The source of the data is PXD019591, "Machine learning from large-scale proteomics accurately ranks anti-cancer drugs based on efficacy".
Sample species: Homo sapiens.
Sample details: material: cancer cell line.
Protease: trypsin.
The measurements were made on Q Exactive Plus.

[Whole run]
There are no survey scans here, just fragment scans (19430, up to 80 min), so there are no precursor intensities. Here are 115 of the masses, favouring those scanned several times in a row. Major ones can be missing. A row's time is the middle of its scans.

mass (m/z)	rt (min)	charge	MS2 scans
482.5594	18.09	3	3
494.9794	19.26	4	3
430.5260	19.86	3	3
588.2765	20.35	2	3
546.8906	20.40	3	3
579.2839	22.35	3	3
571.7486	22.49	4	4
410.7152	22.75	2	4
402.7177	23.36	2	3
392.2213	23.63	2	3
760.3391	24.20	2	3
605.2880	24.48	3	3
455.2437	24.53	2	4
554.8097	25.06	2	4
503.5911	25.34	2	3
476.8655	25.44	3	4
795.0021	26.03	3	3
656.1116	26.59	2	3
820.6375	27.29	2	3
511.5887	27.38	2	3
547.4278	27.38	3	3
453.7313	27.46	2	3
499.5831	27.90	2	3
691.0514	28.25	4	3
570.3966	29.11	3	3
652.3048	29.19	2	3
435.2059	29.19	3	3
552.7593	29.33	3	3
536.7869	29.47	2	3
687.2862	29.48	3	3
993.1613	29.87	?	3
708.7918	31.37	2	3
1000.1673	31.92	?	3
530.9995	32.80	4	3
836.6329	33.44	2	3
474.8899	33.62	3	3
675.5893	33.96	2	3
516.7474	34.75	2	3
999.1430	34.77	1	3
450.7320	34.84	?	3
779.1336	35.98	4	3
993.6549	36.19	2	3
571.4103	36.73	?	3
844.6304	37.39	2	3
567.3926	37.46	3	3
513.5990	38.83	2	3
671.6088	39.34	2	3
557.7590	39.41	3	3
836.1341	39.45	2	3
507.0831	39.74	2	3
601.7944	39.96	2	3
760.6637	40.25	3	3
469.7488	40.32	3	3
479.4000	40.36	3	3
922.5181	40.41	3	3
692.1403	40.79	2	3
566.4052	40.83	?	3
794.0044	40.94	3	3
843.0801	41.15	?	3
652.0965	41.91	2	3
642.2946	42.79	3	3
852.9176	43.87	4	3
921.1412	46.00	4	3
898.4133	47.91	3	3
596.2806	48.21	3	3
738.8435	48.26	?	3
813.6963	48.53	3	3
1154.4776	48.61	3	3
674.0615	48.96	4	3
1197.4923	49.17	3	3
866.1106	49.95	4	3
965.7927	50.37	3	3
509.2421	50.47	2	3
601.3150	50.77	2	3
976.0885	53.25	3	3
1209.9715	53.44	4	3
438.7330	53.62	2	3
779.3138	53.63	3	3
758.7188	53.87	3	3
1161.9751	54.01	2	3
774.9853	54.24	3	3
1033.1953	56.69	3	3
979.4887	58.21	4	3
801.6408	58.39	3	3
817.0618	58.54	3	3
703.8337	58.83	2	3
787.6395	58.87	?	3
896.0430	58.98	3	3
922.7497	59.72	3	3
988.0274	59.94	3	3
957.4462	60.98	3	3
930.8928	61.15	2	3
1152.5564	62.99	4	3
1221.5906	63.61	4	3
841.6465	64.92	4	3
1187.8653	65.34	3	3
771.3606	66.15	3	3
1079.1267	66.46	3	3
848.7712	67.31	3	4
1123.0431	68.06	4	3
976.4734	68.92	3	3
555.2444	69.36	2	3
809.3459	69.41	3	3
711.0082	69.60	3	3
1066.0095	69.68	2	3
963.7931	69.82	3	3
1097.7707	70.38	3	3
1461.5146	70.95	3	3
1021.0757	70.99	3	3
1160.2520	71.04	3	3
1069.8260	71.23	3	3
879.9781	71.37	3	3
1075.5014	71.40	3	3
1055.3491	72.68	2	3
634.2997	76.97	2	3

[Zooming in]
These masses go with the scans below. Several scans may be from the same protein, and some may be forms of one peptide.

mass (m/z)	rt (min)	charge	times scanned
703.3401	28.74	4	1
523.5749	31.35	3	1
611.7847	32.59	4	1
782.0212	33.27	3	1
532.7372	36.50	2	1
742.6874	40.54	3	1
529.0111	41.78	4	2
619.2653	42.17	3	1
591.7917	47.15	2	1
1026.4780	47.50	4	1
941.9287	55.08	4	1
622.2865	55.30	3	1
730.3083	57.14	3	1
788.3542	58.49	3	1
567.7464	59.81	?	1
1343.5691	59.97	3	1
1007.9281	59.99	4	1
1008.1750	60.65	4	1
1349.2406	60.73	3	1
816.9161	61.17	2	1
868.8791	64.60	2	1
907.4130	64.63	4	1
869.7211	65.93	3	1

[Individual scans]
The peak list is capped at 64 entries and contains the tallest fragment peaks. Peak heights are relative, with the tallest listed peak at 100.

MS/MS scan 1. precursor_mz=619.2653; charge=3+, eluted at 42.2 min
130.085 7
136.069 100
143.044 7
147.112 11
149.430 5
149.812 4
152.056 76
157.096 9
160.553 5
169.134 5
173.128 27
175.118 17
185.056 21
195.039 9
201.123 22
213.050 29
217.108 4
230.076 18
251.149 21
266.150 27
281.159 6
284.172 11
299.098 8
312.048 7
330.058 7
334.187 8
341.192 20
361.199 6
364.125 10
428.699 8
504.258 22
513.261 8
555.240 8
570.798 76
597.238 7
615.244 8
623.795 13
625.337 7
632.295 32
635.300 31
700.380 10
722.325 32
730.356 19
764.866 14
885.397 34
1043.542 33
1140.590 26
Candidates, best first:
- DNS(ph)PVHLQYSMYGHK, 0.99
Source protein: SLIT and NTRK-like protein 6 (SLITRK6, Q9H5Y7)
Interpreted peaks: 130.085 (y1-NH3); 147.112 (y1); 213.050 (b2-NH3); 230.076 (b2); 284.172 (y2); 299.098 (b3-H3PO4); 334.187 (int PVH); 341.192 (y3); 364.125 (int S(ph)PV); 504.258 (y4); 623.795 (y10-NH3++); 632.295 (y10++); 635.300 (y5); 722.325 (y6); 730.356 (y12++); 764.866 (y13-H3PO4++); 885.397 (y7)

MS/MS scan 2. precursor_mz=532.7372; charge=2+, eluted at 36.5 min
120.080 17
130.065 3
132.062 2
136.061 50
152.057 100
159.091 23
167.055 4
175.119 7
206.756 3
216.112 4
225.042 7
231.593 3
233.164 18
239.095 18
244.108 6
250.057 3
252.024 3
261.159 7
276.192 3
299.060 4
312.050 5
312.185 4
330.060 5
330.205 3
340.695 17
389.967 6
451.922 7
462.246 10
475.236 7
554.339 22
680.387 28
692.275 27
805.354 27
Candidates, best first: no reliable match

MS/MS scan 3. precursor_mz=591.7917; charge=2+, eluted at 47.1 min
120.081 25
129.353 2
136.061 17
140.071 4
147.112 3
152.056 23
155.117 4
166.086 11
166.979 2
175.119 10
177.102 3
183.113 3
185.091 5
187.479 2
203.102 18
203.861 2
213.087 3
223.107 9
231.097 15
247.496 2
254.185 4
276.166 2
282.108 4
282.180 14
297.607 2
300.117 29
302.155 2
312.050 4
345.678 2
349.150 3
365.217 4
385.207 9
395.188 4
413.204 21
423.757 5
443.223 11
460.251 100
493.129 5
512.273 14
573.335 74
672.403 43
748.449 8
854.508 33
Candidates, best first:
- TES(ph)LVIPSTR, 0.99
Source protein: Phosphofurin acidic cluster sorting protein 2 (PACS2, Q86VP3)
Interpreted peaks: 175.119 (y1); 185.091 (int PS); 203.102 (a2); 213.087 (b2-H2O); 231.097 (b2); 276.166 (y2); 300.117 (b3-H3PO4); 413.204 (b4-H3PO4); 443.223 (y4-NH3); 460.251 (y4); 512.273 (b5-H3PO4); 573.335 (y5); 672.403 (y6); 854.508 (y8-H3PO4)

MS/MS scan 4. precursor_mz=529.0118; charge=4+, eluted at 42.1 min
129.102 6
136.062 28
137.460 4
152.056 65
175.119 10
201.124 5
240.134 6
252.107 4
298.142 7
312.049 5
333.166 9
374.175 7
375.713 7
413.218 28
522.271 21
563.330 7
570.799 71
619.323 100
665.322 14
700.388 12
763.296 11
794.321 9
Candidates, best first:
- TPKDS(ph)PGIPPSANAHQLFR, 0.65
- T(ph)PKDSPGIPPSANAHQLFR, 0.25
The fragments leave the site open.
Source protein: Ribosomal protein S6 kinase alpha-3 (RPS6KA3, P51812)
Interpreted peaks, taking the likeliest candidate: 175.119 (y1); 333.166 (b7-H3PO4++); 413.218 (y11+++); 522.271 (y9++); 563.330 (y4); 570.799 (y10++); 619.323 (y11++); 665.322 (b7-H3PO4); 700.388 (y5); 763.296 (b7)

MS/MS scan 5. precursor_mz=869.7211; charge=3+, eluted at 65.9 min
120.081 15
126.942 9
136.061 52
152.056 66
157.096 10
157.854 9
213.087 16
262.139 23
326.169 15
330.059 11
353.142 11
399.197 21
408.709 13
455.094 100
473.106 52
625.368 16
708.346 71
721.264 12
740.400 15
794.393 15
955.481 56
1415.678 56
Candidates, best first:
- EGPSTS(ph)PDLIDPESFSQDILHDK, 0.60
- EGPS(ph)TSPDLIDPESFSQDILHDK, 0.15
- EGPST(ph)SPDLIDPESFSQDILHDK, 0.10
The fragments leave the site open.
Source protein: Melanoma-associated antigen 11 (MAGEA11, P43364)
Interpreted peaks, taking the likeliest candidate: 120.081 (immonium F); 213.087 (int PD); 262.139 (y2); 326.169 (int PDL); 353.142 (b4-H2O); 399.197 (y3); 625.368 (y5); 708.346 (y12++); 740.400 (y6); 955.481 (y8); 1415.678 (y12)

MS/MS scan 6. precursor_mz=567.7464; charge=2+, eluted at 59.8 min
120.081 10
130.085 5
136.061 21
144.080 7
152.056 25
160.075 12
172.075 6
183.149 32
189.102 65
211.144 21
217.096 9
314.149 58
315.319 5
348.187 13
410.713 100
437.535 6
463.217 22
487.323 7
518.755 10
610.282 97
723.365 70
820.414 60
Candidates, best first:
- S(ph)FPLFDNSK, 0.99
Source protein: Protein FAM83B (FAM83B, Q5T0W9)
Interpreted peaks: 120.081 (immonium F); 130.085 (y1-NH3); 183.149 (int PL-CO); 211.144 (int PL); 217.096 (b2-H3PO4); 314.149 (b3-H3PO4); 348.187 (y3); 410.713 (y7++); 463.217 (y4); 518.755 (p-H3PO4++); 610.282 (y5); 723.365 (y6); 820.414 (y7)

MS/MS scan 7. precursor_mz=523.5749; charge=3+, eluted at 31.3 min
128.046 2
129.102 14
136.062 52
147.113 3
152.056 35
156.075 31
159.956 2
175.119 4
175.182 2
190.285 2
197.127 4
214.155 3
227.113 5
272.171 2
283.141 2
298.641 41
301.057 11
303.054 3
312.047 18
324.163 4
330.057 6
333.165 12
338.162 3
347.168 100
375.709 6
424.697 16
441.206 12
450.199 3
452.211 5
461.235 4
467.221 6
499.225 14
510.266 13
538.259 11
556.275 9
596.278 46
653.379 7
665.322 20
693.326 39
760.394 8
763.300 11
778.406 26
Candidates, best first:
- TPKDS(ph)PGIPPSANAH, 0.60
- T(ph)PKDSPGIPPSANAH, 0.25
The fragments leave the site open.
Source protein: Ribosomal protein S6 kinase alpha-3 (RPS6KA3, P51812)
Interpreted peaks, taking the likeliest candidate: 156.075 (y1); 227.113 (y2); 298.641 (y6++); 333.165 (b7-H3PO4++); 338.162 (y7-H2O++); 347.168 (y7++); 441.206 (int PSANA); 467.221 (int PPSAN); 499.225 (y5); 538.259 (int PPSANA); 596.278 (y6); 665.322 (b7-H3PO4); 693.326 (y7); 763.300 (b7); 778.406 (b8-H3PO4)

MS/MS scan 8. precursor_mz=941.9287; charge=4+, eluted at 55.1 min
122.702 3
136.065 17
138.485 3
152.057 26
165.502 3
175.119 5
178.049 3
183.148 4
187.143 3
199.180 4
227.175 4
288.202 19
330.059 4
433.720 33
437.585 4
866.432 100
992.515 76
Candidates, best first:
- ITS(ph)VSTGNLC(cam)TEEQT(ph)PPPRPEAYPIPTQTYTR, 0.10
- ITSVS(ph)TGNLC(cam)TEEQT(ph)PPPRPEAYPIPTQTYTR, 0.10
- IT(ph)SVSTGNLC(cam)TEEQT(ph)PPPRPEAYPIPTQTYTR, 0.10
The fragments leave the site open.
Source protein: Afadin (AFDN, P55196), if the peptide is right
Interpreted peaks, taking the likeliest candidate: 175.119 (y1); 187.143 (a2); 433.720 (y7++); 866.432 (y7); 992.515 (y17++)

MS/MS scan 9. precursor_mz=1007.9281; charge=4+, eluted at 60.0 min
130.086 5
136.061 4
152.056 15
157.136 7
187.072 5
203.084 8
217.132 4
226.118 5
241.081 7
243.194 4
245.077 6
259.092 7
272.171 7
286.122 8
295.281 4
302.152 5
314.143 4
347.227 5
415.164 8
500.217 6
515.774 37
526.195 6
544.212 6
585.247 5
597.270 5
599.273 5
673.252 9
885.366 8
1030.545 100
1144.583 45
Candidates, best first:
- MAVES(ph)PSDSAENGQQIMDEPMGEEEINPQTEEVSIK, 0.45
- MAVESPSDS(ph)AENGQQIMDEPMGEEEINPQTEEVSIK, 0.05
- MAVESPS(ph)DSAENGQQIMDEPMGEEEINPQTEEVSIK, 0.05
The fragments leave the site open.
Source protein: Ribosomal protein S6 kinase alpha-3 (RPS6KA3, P51812), if the peptide is right
Interpreted peaks, taking the likeliest candidate: 130.086 (y1-NH3); 187.072 (int GE); 203.084 (b2); 226.118 (int PQ); 241.081 (int EE-H2O); 245.077 (int DE); 259.092 (int EE); 286.122 (int PMG); 302.152 (b3); 314.143 (int GQQ); 347.227 (y3); 415.164 (int EPMG); 500.217 (b5-H3PO4); 515.774 (y9++); 585.247 (int PQTEE); 597.270 (b6-H3PO4); 673.252 (int PMGEEE); 1030.545 (y9); 1144.583 (y10)

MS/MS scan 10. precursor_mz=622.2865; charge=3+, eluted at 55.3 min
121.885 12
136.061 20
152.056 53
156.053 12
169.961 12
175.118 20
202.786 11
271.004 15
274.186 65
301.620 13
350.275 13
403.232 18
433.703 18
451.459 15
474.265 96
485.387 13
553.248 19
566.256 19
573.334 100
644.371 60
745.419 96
Candidates, best first:
- KS(ph)SSLES(ph)LQTAVAEVR, 0.25
- KSSS(ph)LES(ph)LQTAVAEVR, 0.20
- KSS(ph)SLES(ph)LQTAVAEVR, 0.15
- KS(ph)SS(ph)LESLQTAVAEVR, 0.10
The fragments leave the site open.
Source protein: Partitioning defective 3 homolog B (PARD3B, Q8TEW8), if the peptide is right
Interpreted peaks, taking the likeliest candidate: 175.118 (y1); 274.186 (y2); 403.232 (y3); 474.265 (y4); 573.334 (y5); 644.371 (y6); 745.419 (y7)

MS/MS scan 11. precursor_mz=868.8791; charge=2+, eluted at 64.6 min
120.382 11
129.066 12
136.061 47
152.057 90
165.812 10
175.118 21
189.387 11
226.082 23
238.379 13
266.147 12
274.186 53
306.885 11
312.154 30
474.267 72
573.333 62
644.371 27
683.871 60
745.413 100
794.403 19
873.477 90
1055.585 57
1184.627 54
Candidates, best first:
- SS(ph)SLES(ph)LQTAVAEVR, 0.45
- S(ph)SSLES(ph)LQTAVAEVR, 0.30
- SSS(ph)LES(ph)LQTAVAEVR, 0.25
The fragments leave the site open.
Source protein: Partitioning defective 3 homolog B (PARD3B, Q8TEW8)
Interpreted peaks, taking the likeliest candidate: 175.118 (y1); 274.186 (y2); 474.267 (y4); 573.333 (y5); 644.371 (y6); 745.413 (y7); 873.477 (y8); 1055.585 (y10-H3PO4); 1184.627 (y11-H3PO4)

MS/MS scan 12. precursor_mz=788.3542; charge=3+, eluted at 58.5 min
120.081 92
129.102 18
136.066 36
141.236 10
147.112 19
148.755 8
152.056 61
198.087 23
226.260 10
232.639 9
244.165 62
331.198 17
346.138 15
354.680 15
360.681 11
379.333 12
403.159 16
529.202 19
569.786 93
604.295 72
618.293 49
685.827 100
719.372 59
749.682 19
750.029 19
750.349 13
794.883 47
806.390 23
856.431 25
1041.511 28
Candidates, best first:
- QSFGGSLFAYS(ph)PGGAHGMLSSPK, 0.90
Source protein: AT-rich interactive domain-containing protein 3A (ARID3A, Q99856)
Interpreted peaks: 120.081 (immonium F); 129.102 (y1-H2O); 147.112 (y1); 198.087 (b2-H2O); 244.165 (y2); 331.198 (y3); 346.138 (b3-NH3); 403.159 (b4-NH3); 569.786 (y12++); 604.295 (y13-H3PO4++); 685.827 (y14-H3PO4++); 719.372 (y7); 794.883 (y16-H3PO4++); 856.431 (y8); 1041.511 (y11)

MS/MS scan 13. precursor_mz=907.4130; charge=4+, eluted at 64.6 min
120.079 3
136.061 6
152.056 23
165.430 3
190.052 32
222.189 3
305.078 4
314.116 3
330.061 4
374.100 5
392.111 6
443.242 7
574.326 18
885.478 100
Candidates, best first:
- (ac)-M(ox)DSAGQDINLNS(ph)PNKGLLSDSMTDVPVDTGVAAR, 0.35
- (ac)-M(ox)DSAGQDINLNSPNKGLLSDS(ph)MTDVPVDTGVAAR, 0.10
- (ac)-M(ox)DSAGQDINLNSPNKGLLS(ph)DSMTDVPVDTGVAAR, 0.10
- (ac)-M(ox)DSAGQDINLNSPNKGLLSDSMT(ph)DVPVDTGVAAR, 0.05
The fragments leave the site open.
Source protein: Tumor protein D54 (TPD52L2, O43399), if the peptide is right
Interpreted peaks, taking the likeliest candidate: 190.052 (b1); 305.078 (b2); 374.100 (b3-H2O); 392.111 (b3); 443.242 (y9++); 574.326 (y6); 885.478 (y9)

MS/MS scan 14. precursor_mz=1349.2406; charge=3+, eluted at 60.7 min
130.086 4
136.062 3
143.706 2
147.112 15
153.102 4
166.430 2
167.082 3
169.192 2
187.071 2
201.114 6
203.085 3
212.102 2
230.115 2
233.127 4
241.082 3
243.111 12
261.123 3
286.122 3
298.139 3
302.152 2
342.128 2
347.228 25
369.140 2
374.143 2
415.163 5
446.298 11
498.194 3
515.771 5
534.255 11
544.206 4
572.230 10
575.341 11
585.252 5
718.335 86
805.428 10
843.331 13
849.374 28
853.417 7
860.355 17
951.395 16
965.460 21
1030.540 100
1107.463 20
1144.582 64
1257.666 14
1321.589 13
Candidates, best first:
- MAVES(ph)PSDSAENGQQIM(ox)DEPMGEEEINPQTEEVSIK via the M+1 peak, 0.55
- MAVESPS(ph)DSAENGQQIM(ox)DEPMGEEEINPQTEEVSIK via the M+1 peak, 0.10
- MAVESPSDS(ph)AENGQQIM(ox)DEPMGEEEINPQTEEVSIK via the M+1 peak, 0.10
- MAVES(ph)PSDSAEN(deam)GQQIM(ox)DEPMGEEEINPQTEEVSIK, 0.05
Source protein: Ribosomal protein S6 kinase alpha-3 (RPS6KA3, P51812)
Interpreted peaks, taking the likeliest candidate: 130.086 (y1-NH3); 147.112 (y1); 187.071 (int GE); 203.085 (b2); 212.102 (int NP); 230.115 (int QT); 286.122 (int PMG); 302.152 (b3); 342.128 (int DEP); 347.228 (y3); 415.163 (int EPMG); 446.298 (y4); 515.771 (y9++); 544.206 (int PMGEE); 575.341 (y5); 585.252 (int PQTEE); 805.428 (y7); 965.460 (y17++); 1030.540 (y9); 1144.582 (y10); 1257.666 (y11)

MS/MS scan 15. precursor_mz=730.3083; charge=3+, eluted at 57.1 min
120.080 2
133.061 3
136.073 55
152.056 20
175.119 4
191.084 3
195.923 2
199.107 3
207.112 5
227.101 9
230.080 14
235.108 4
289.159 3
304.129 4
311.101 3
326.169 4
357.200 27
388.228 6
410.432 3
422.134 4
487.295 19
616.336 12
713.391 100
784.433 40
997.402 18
Candidates, best first:
- AYS(ph)FC(cam)GTVEYM(ox)APEVVNR, 0.65
- AYSFC(cam)GT(ph)VEYM(ox)APEVVNR, 0.30
The fragments leave the site open.
Source protein: Ribosomal protein S6 kinase alpha-3 (RPS6KA3, P51812) (or a close relative)
Interpreted peaks, taking the likeliest candidate: 120.080 (immonium F); 136.073 (immonium Y); 175.119 (y1); 199.107 (int PE-CO); 207.112 (a2); 227.101 (int PE); 235.108 (b2); 289.159 (y2); 304.129 (b3-H3PO4); 326.169 (int PEV); 357.200 (y6++); 388.228 (y3); 487.295 (y4); 616.336 (y5); 713.391 (y6); 784.433 (y7); 997.402 (b9-H3PO4)

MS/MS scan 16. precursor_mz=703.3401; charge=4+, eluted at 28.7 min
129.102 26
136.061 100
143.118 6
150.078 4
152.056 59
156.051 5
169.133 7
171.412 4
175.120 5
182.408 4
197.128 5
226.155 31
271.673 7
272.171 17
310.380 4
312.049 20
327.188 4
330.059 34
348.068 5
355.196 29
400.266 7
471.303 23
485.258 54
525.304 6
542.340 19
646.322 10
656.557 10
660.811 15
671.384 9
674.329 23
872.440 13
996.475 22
Candidates, best first:
- VAPKEPVEETDRPS(ph)PEPSNEAAKPR, 0.75
- VAPKEPVEET(ph)DRPSPEPSNEAAKPR, 0.15
The fragments leave the site open.
Source protein: Opioid growth factor receptor-like protein 1 (OGFRL1, Q5TC84)
Interpreted peaks, taking the likeliest candidate: 143.118 (a2); 175.120 (y1); 271.673 (y5++); 272.171 (y2); 327.188 (y6-H2O++); 355.196 (int PKE); 400.266 (y3); 471.303 (y4); 485.258 (y9++); 525.304 (b5); 542.340 (y5); 660.811 (y23++++); 671.384 (y6); 872.440 (b16-H3PO4++); 996.475 (y18-H3PO4++)

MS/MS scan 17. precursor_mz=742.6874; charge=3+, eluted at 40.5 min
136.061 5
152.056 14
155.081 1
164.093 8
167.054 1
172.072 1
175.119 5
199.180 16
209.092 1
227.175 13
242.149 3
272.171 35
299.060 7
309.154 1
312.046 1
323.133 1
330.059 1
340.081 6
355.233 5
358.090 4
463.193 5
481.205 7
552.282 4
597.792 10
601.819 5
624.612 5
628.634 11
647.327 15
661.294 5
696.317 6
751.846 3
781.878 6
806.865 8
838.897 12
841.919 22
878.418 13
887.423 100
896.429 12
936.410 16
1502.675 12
Candidates, best first:
- LLQPGGGPDVGTGAPRPGC(cam)S(ph)PR, 0.85
Source protein: Torsin-4A (TOR4A, Q9NXH8)
Interpreted peaks: 155.081 (int PG); 172.072 (int GGG); 175.119 (y1); 199.180 (a2); 227.175 (b2); 242.149 (int LQ); 272.171 (y2); 355.233 (b3); 481.205 (int PGGGPD); 597.792 (y12-H3PO4++); 624.612 (y19+++); 647.327 (y13-H3PO4++); 696.317 (y13++); 781.878 (y16-H3PO4++); 838.897 (y18-H3PO4++); 887.423 (y19-H3PO4++); 936.410 (y19++)

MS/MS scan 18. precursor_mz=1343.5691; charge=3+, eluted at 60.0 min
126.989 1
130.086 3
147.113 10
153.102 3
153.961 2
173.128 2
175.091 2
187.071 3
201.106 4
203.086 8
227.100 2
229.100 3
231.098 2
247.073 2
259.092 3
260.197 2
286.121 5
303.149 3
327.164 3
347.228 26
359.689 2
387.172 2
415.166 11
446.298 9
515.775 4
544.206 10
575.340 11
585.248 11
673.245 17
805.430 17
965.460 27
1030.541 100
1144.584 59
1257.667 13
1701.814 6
Candidates, best first:
- MAVES(ph)PSDSAENGQQIMDEPMGEEEINPQTEEVSIK, 0.65
- MAVESPSDS(ph)AENGQQIMDEPMGEEEINPQTEEVSIK, 0.15
- MAVESPS(ph)DSAENGQQIMDEPMGEEEINPQTEEVSIK, 0.15
The fragments leave the site open.
Source protein: Ribosomal protein S6 kinase alpha-3 (RPS6KA3, P51812)
Interpreted peaks, taking the likeliest candidate: 130.086 (y1-NH3); 147.113 (y1); 175.091 (a2); 187.071 (int GE); 201.106 (int PM-CO); 203.086 (b2); 227.100 (int EP); 229.100 (int PM); 231.098 (int TE); 247.073 (int MD); 259.092 (int EE); 260.197 (y2); 286.121 (int PMG); 327.164 (int PQT); 347.228 (y3); 415.166 (int EPMG); 446.298 (y4); 515.775 (y9++); 544.206 (int PMGEE); 575.340 (y5); 585.248 (int PQTEE); 673.245 (int PMGEEE); 805.430 (y7); 965.460 (y17++); 1030.541 (y9); 1144.584 (y10); 1257.667 (y11); 1701.814 (y15)

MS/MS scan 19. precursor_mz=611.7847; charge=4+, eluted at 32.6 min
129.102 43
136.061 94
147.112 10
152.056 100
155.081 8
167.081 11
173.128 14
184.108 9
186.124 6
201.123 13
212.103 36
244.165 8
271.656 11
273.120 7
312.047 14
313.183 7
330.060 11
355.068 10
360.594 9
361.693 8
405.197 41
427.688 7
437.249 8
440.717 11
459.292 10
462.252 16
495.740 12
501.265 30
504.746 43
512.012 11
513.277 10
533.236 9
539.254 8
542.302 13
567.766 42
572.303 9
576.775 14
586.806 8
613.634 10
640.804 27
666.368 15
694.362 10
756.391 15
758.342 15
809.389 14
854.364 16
Candidates, best first:
- REHASIDAQSGAGVPNPSTSAS(ph)PK, 0.75
- REHASIDAQSGAGVPNPSTS(ph)ASPK, 0.10
- REHASIDAQSGAGVPNPST(ph)SASPK, 0.05
The fragments leave the site open.
Source protein: NAD-dependent protein deacetylase sirtuin-2 (SIRT2, Q8IXJ6)
Interpreted peaks, taking the likeliest candidate: 129.102 (y1-H2O); 147.112 (y1); 244.165 (y2); 273.120 (int QSG); 313.183 (y3-H3PO4); 405.197 (b7++); 427.688 (y8++); 440.717 (b8++); 495.740 (b9-H2O++); 504.746 (b9++); 533.236 (y10++); 539.254 (b10-H2O++); 567.766 (b11-H2O++); 572.303 (y6-H3PO4); 576.775 (b11++); 640.804 (b13++); 666.368 (a6); 694.362 (b6); 756.391 (y8-H3PO4); 809.389 (b7); 854.364 (y8)

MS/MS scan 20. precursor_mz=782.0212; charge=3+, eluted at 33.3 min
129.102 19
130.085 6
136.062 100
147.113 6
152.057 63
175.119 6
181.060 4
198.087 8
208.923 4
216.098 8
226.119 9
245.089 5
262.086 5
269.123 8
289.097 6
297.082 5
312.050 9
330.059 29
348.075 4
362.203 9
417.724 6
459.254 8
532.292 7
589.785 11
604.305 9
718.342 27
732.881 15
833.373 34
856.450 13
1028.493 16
Candidates, best first:
- DKKSPLIES(ph)TANM(ox)DNNQSQK, 0.40
- DKKS(ph)PLIESTANM(ox)DNNQSQK, 0.25
- DKKSPLIEST(ph)ANM(ox)DNNQSQK, 0.25
The fragments leave the site open.
Source protein: Protein phosphatase 1 regulatory subunit 12A (PPP1R12A, O14974)
Interpreted peaks, taking the likeliest candidate: 129.102 (y1-H2O); 130.085 (y1-NH3); 147.113 (y1); 226.119 (b2-H2O); 362.203 (y3); 459.254 (b4); 604.305 (y5); 718.342 (y6); 833.373 (y7)

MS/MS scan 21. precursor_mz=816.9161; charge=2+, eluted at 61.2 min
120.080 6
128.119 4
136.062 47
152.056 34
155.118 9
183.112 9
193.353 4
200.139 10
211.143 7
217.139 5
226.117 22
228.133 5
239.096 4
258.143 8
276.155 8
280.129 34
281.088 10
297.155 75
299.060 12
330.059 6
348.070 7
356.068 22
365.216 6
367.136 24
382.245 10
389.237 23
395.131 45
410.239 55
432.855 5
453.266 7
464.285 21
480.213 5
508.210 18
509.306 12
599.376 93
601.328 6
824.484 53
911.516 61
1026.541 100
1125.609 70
Candidates, best first:
- S(ph)LNLVDSPQPLLEK, 0.99
Source protein: Phosphorylase b kinase regulatory subunit alpha, liver isoform (PHKA2, P46019)
Interpreted peaks: 183.112 (b2-H3PO4); 200.139 (int LN-CO); 211.143 (int PL); 226.117 (int PQ); 228.133 (int LN); 258.143 (y2-H2O); 276.155 (y2); 281.088 (b2); 297.155 (b3-H3PO4); 367.136 (a3); 389.237 (y3); 395.131 (b3); 410.239 (b4-H3PO4); 453.266 (int PLLE); 508.210 (b4); 509.306 (b5-H3PO4); 599.376 (y5); 824.484 (y7); 911.516 (y8); 1026.541 (y9); 1125.609 (y10)

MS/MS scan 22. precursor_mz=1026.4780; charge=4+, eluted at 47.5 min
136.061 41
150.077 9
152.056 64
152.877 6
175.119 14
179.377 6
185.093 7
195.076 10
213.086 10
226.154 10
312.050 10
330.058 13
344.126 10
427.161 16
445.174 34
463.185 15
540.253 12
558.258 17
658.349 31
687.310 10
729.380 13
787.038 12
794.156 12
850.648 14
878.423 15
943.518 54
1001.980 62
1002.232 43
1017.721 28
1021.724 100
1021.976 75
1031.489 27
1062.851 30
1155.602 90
Candidates, best first:
- ETMTIENPKLEDTAGDTGHSSLEAPRS(ph)PDTLAPVASER, 0.30
- ETMTIENPKLEDTAGDTGHS(ph)SLEAPRSPDTLAPVASER, 0.10
- ETMTIENPKLEDTAGDTGHSS(ph)LEAPRSPDTLAPVASER, 0.10
- ETMTIENPKLEDT(ph)AGDTGHSSLEAPRSPDTLAPVASER, 0.05
The fragments leave the site open.
Source protein: CBP80/20-dependent translation initiation factor (CTIF, O43310), if the peptide is right
Interpreted peaks, taking the likeliest candidate: 175.119 (y1); 213.086 (b2-H2O); 226.154 (int PK); 344.126 (b3-H2O); 445.174 (b4-H2O); 463.185 (b4); 558.258 (b5-H2O); 658.349 (y6); 687.310 (b6-H2O); 729.380 (y7); 943.518 (y9); 1001.980 (p-H3PO4++++); 1002.232 (p-H3PO4++++ iso1); 1021.976 (p-H2O++++); 1155.602 (y11)

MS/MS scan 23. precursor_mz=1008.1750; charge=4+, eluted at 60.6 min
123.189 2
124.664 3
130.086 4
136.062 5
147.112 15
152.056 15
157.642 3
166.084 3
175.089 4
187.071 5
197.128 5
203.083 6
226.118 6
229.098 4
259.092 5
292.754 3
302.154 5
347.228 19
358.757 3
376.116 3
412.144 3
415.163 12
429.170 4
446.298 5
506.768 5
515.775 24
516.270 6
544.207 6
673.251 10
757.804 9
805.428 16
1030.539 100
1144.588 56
Candidates, best first:
- MAVES(ph)PSDSAEN(deam)GQQIMDEPMGEEEINPQTEEVSIK, 0.55
Source protein: Ribosomal protein S6 kinase alpha-3 (RPS6KA3, P51812), if the peptide is right
Interpreted peaks: 130.086 (y1-NH3); 147.112 (y1); 175.089 (a2); 187.071 (int GE); 203.083 (b2); 226.118 (int PQ); 229.098 (int PM); 259.092 (int EE); 302.154 (b3); 347.228 (y3); 376.116 (int MDE); 415.163 (int EPMG); 429.170 (int N(deam)GQQ); 446.298 (y4); 506.768 (y9-H2O++); 515.775 (y9++); 544.207 (int PMGEE); 673.251 (int PMGEEE); 805.428 (y7); 1030.539 (y9); 1144.588 (y10)

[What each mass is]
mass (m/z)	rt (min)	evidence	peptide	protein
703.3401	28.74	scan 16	VAPKEPVEETDRPS(ph)PEPSNEAAKPR (site uncertain)	OGFRL1
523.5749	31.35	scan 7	TPKDS(ph)PGIPPSANAH (site uncertain)	RPS6KA3
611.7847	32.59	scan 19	REHASIDAQSGAGVPNPSTSAS(ph)PK (site uncertain)	SIRT2
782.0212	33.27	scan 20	DKKSPLIES(ph)TANM(ox)DNNQSQK (site uncertain)	PPP1R12A
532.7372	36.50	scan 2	unlabelled	-
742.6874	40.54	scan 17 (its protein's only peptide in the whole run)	LLQPGGGPDVGTGAPRPGC(cam)S(ph)PR	TOR4A (rests on one peptide)
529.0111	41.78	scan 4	TPKDS(ph)PGIPPSANAHQLFR (site uncertain)	RPS6KA3
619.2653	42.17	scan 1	DNS(ph)PVHLQYSMYGHK	SLITRK6
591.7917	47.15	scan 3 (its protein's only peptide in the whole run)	TES(ph)LVIPSTR	PACS2 (rests on one peptide)
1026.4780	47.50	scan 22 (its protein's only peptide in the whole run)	ETMTIENPKLEDTAGDTGHSSLEAPRS(ph)PDTLAPVASER (only a guess)	CTIF, if the peptide is right (rests on one peptide)
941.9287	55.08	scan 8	ITS(ph)VSTGNLC(cam)TEEQT(ph)PPPRPEAYPIPTQTYTR (only a guess)	AFDN, if the peptide is right
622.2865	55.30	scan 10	KS(ph)SSLES(ph)LQTAVAEVR (only a guess)	PARD3B, if the peptide is right
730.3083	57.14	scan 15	AYS(ph)FC(cam)GTVEYM(ox)APEVVNR (site uncertain)	RPS6KA3 (or a close relative)
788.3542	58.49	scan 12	QSFGGSLFAYS(ph)PGGAHGMLSSPK	ARID3A
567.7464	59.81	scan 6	S(ph)FPLFDNSK	FAM83B
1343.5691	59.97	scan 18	MAVES(ph)PSDSAENGQQIMDEPMGEEEINPQTEEVSIK (site uncertain)	RPS6KA3
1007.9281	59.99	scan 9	MAVES(ph)PSDSAENGQQIMDEPMGEEEINPQTEEVSIK (only a guess)	RPS6KA3, if the peptide is right
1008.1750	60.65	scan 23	MAVES(ph)PSDSAEN(deam)GQQIMDEPMGEEEINPQTEEVSIK (uncertain)	RPS6KA3, if the peptide is right
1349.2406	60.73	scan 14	MAVES(ph)PSDSAENGQQIM(ox)DEPMGEEEINPQTEEVSIK via the M+1 peak (modification uncertain)	RPS6KA3
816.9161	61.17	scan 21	S(ph)LNLVDSPQPLLEK	PHKA2
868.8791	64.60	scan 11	SS(ph)SLES(ph)LQTAVAEVR (site uncertain)	PARD3B
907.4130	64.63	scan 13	(ac)-M(ox)DSAGQDINLNS(ph)PNKGLLSDSMTDVPVDTGVAAR (only a guess)	TPD52L2, if the peptide is right
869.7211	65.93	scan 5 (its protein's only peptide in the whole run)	EGPSTS(ph)PDLIDPESFSQDILHDK (site uncertain)	MAGEA11 (rests on one peptide)

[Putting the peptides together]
- Scans 4, 7, 14, 15 and 18: 4 peptides of Ribosomal protein S6 kinase alpha-3 (RPS6KA3, P51812). These scans cover residues 13-48, 225-242 and 365-383 of its 740 residues. 1 of the peptides could also come from a close relative. Scans 9 and 23 may belong here too.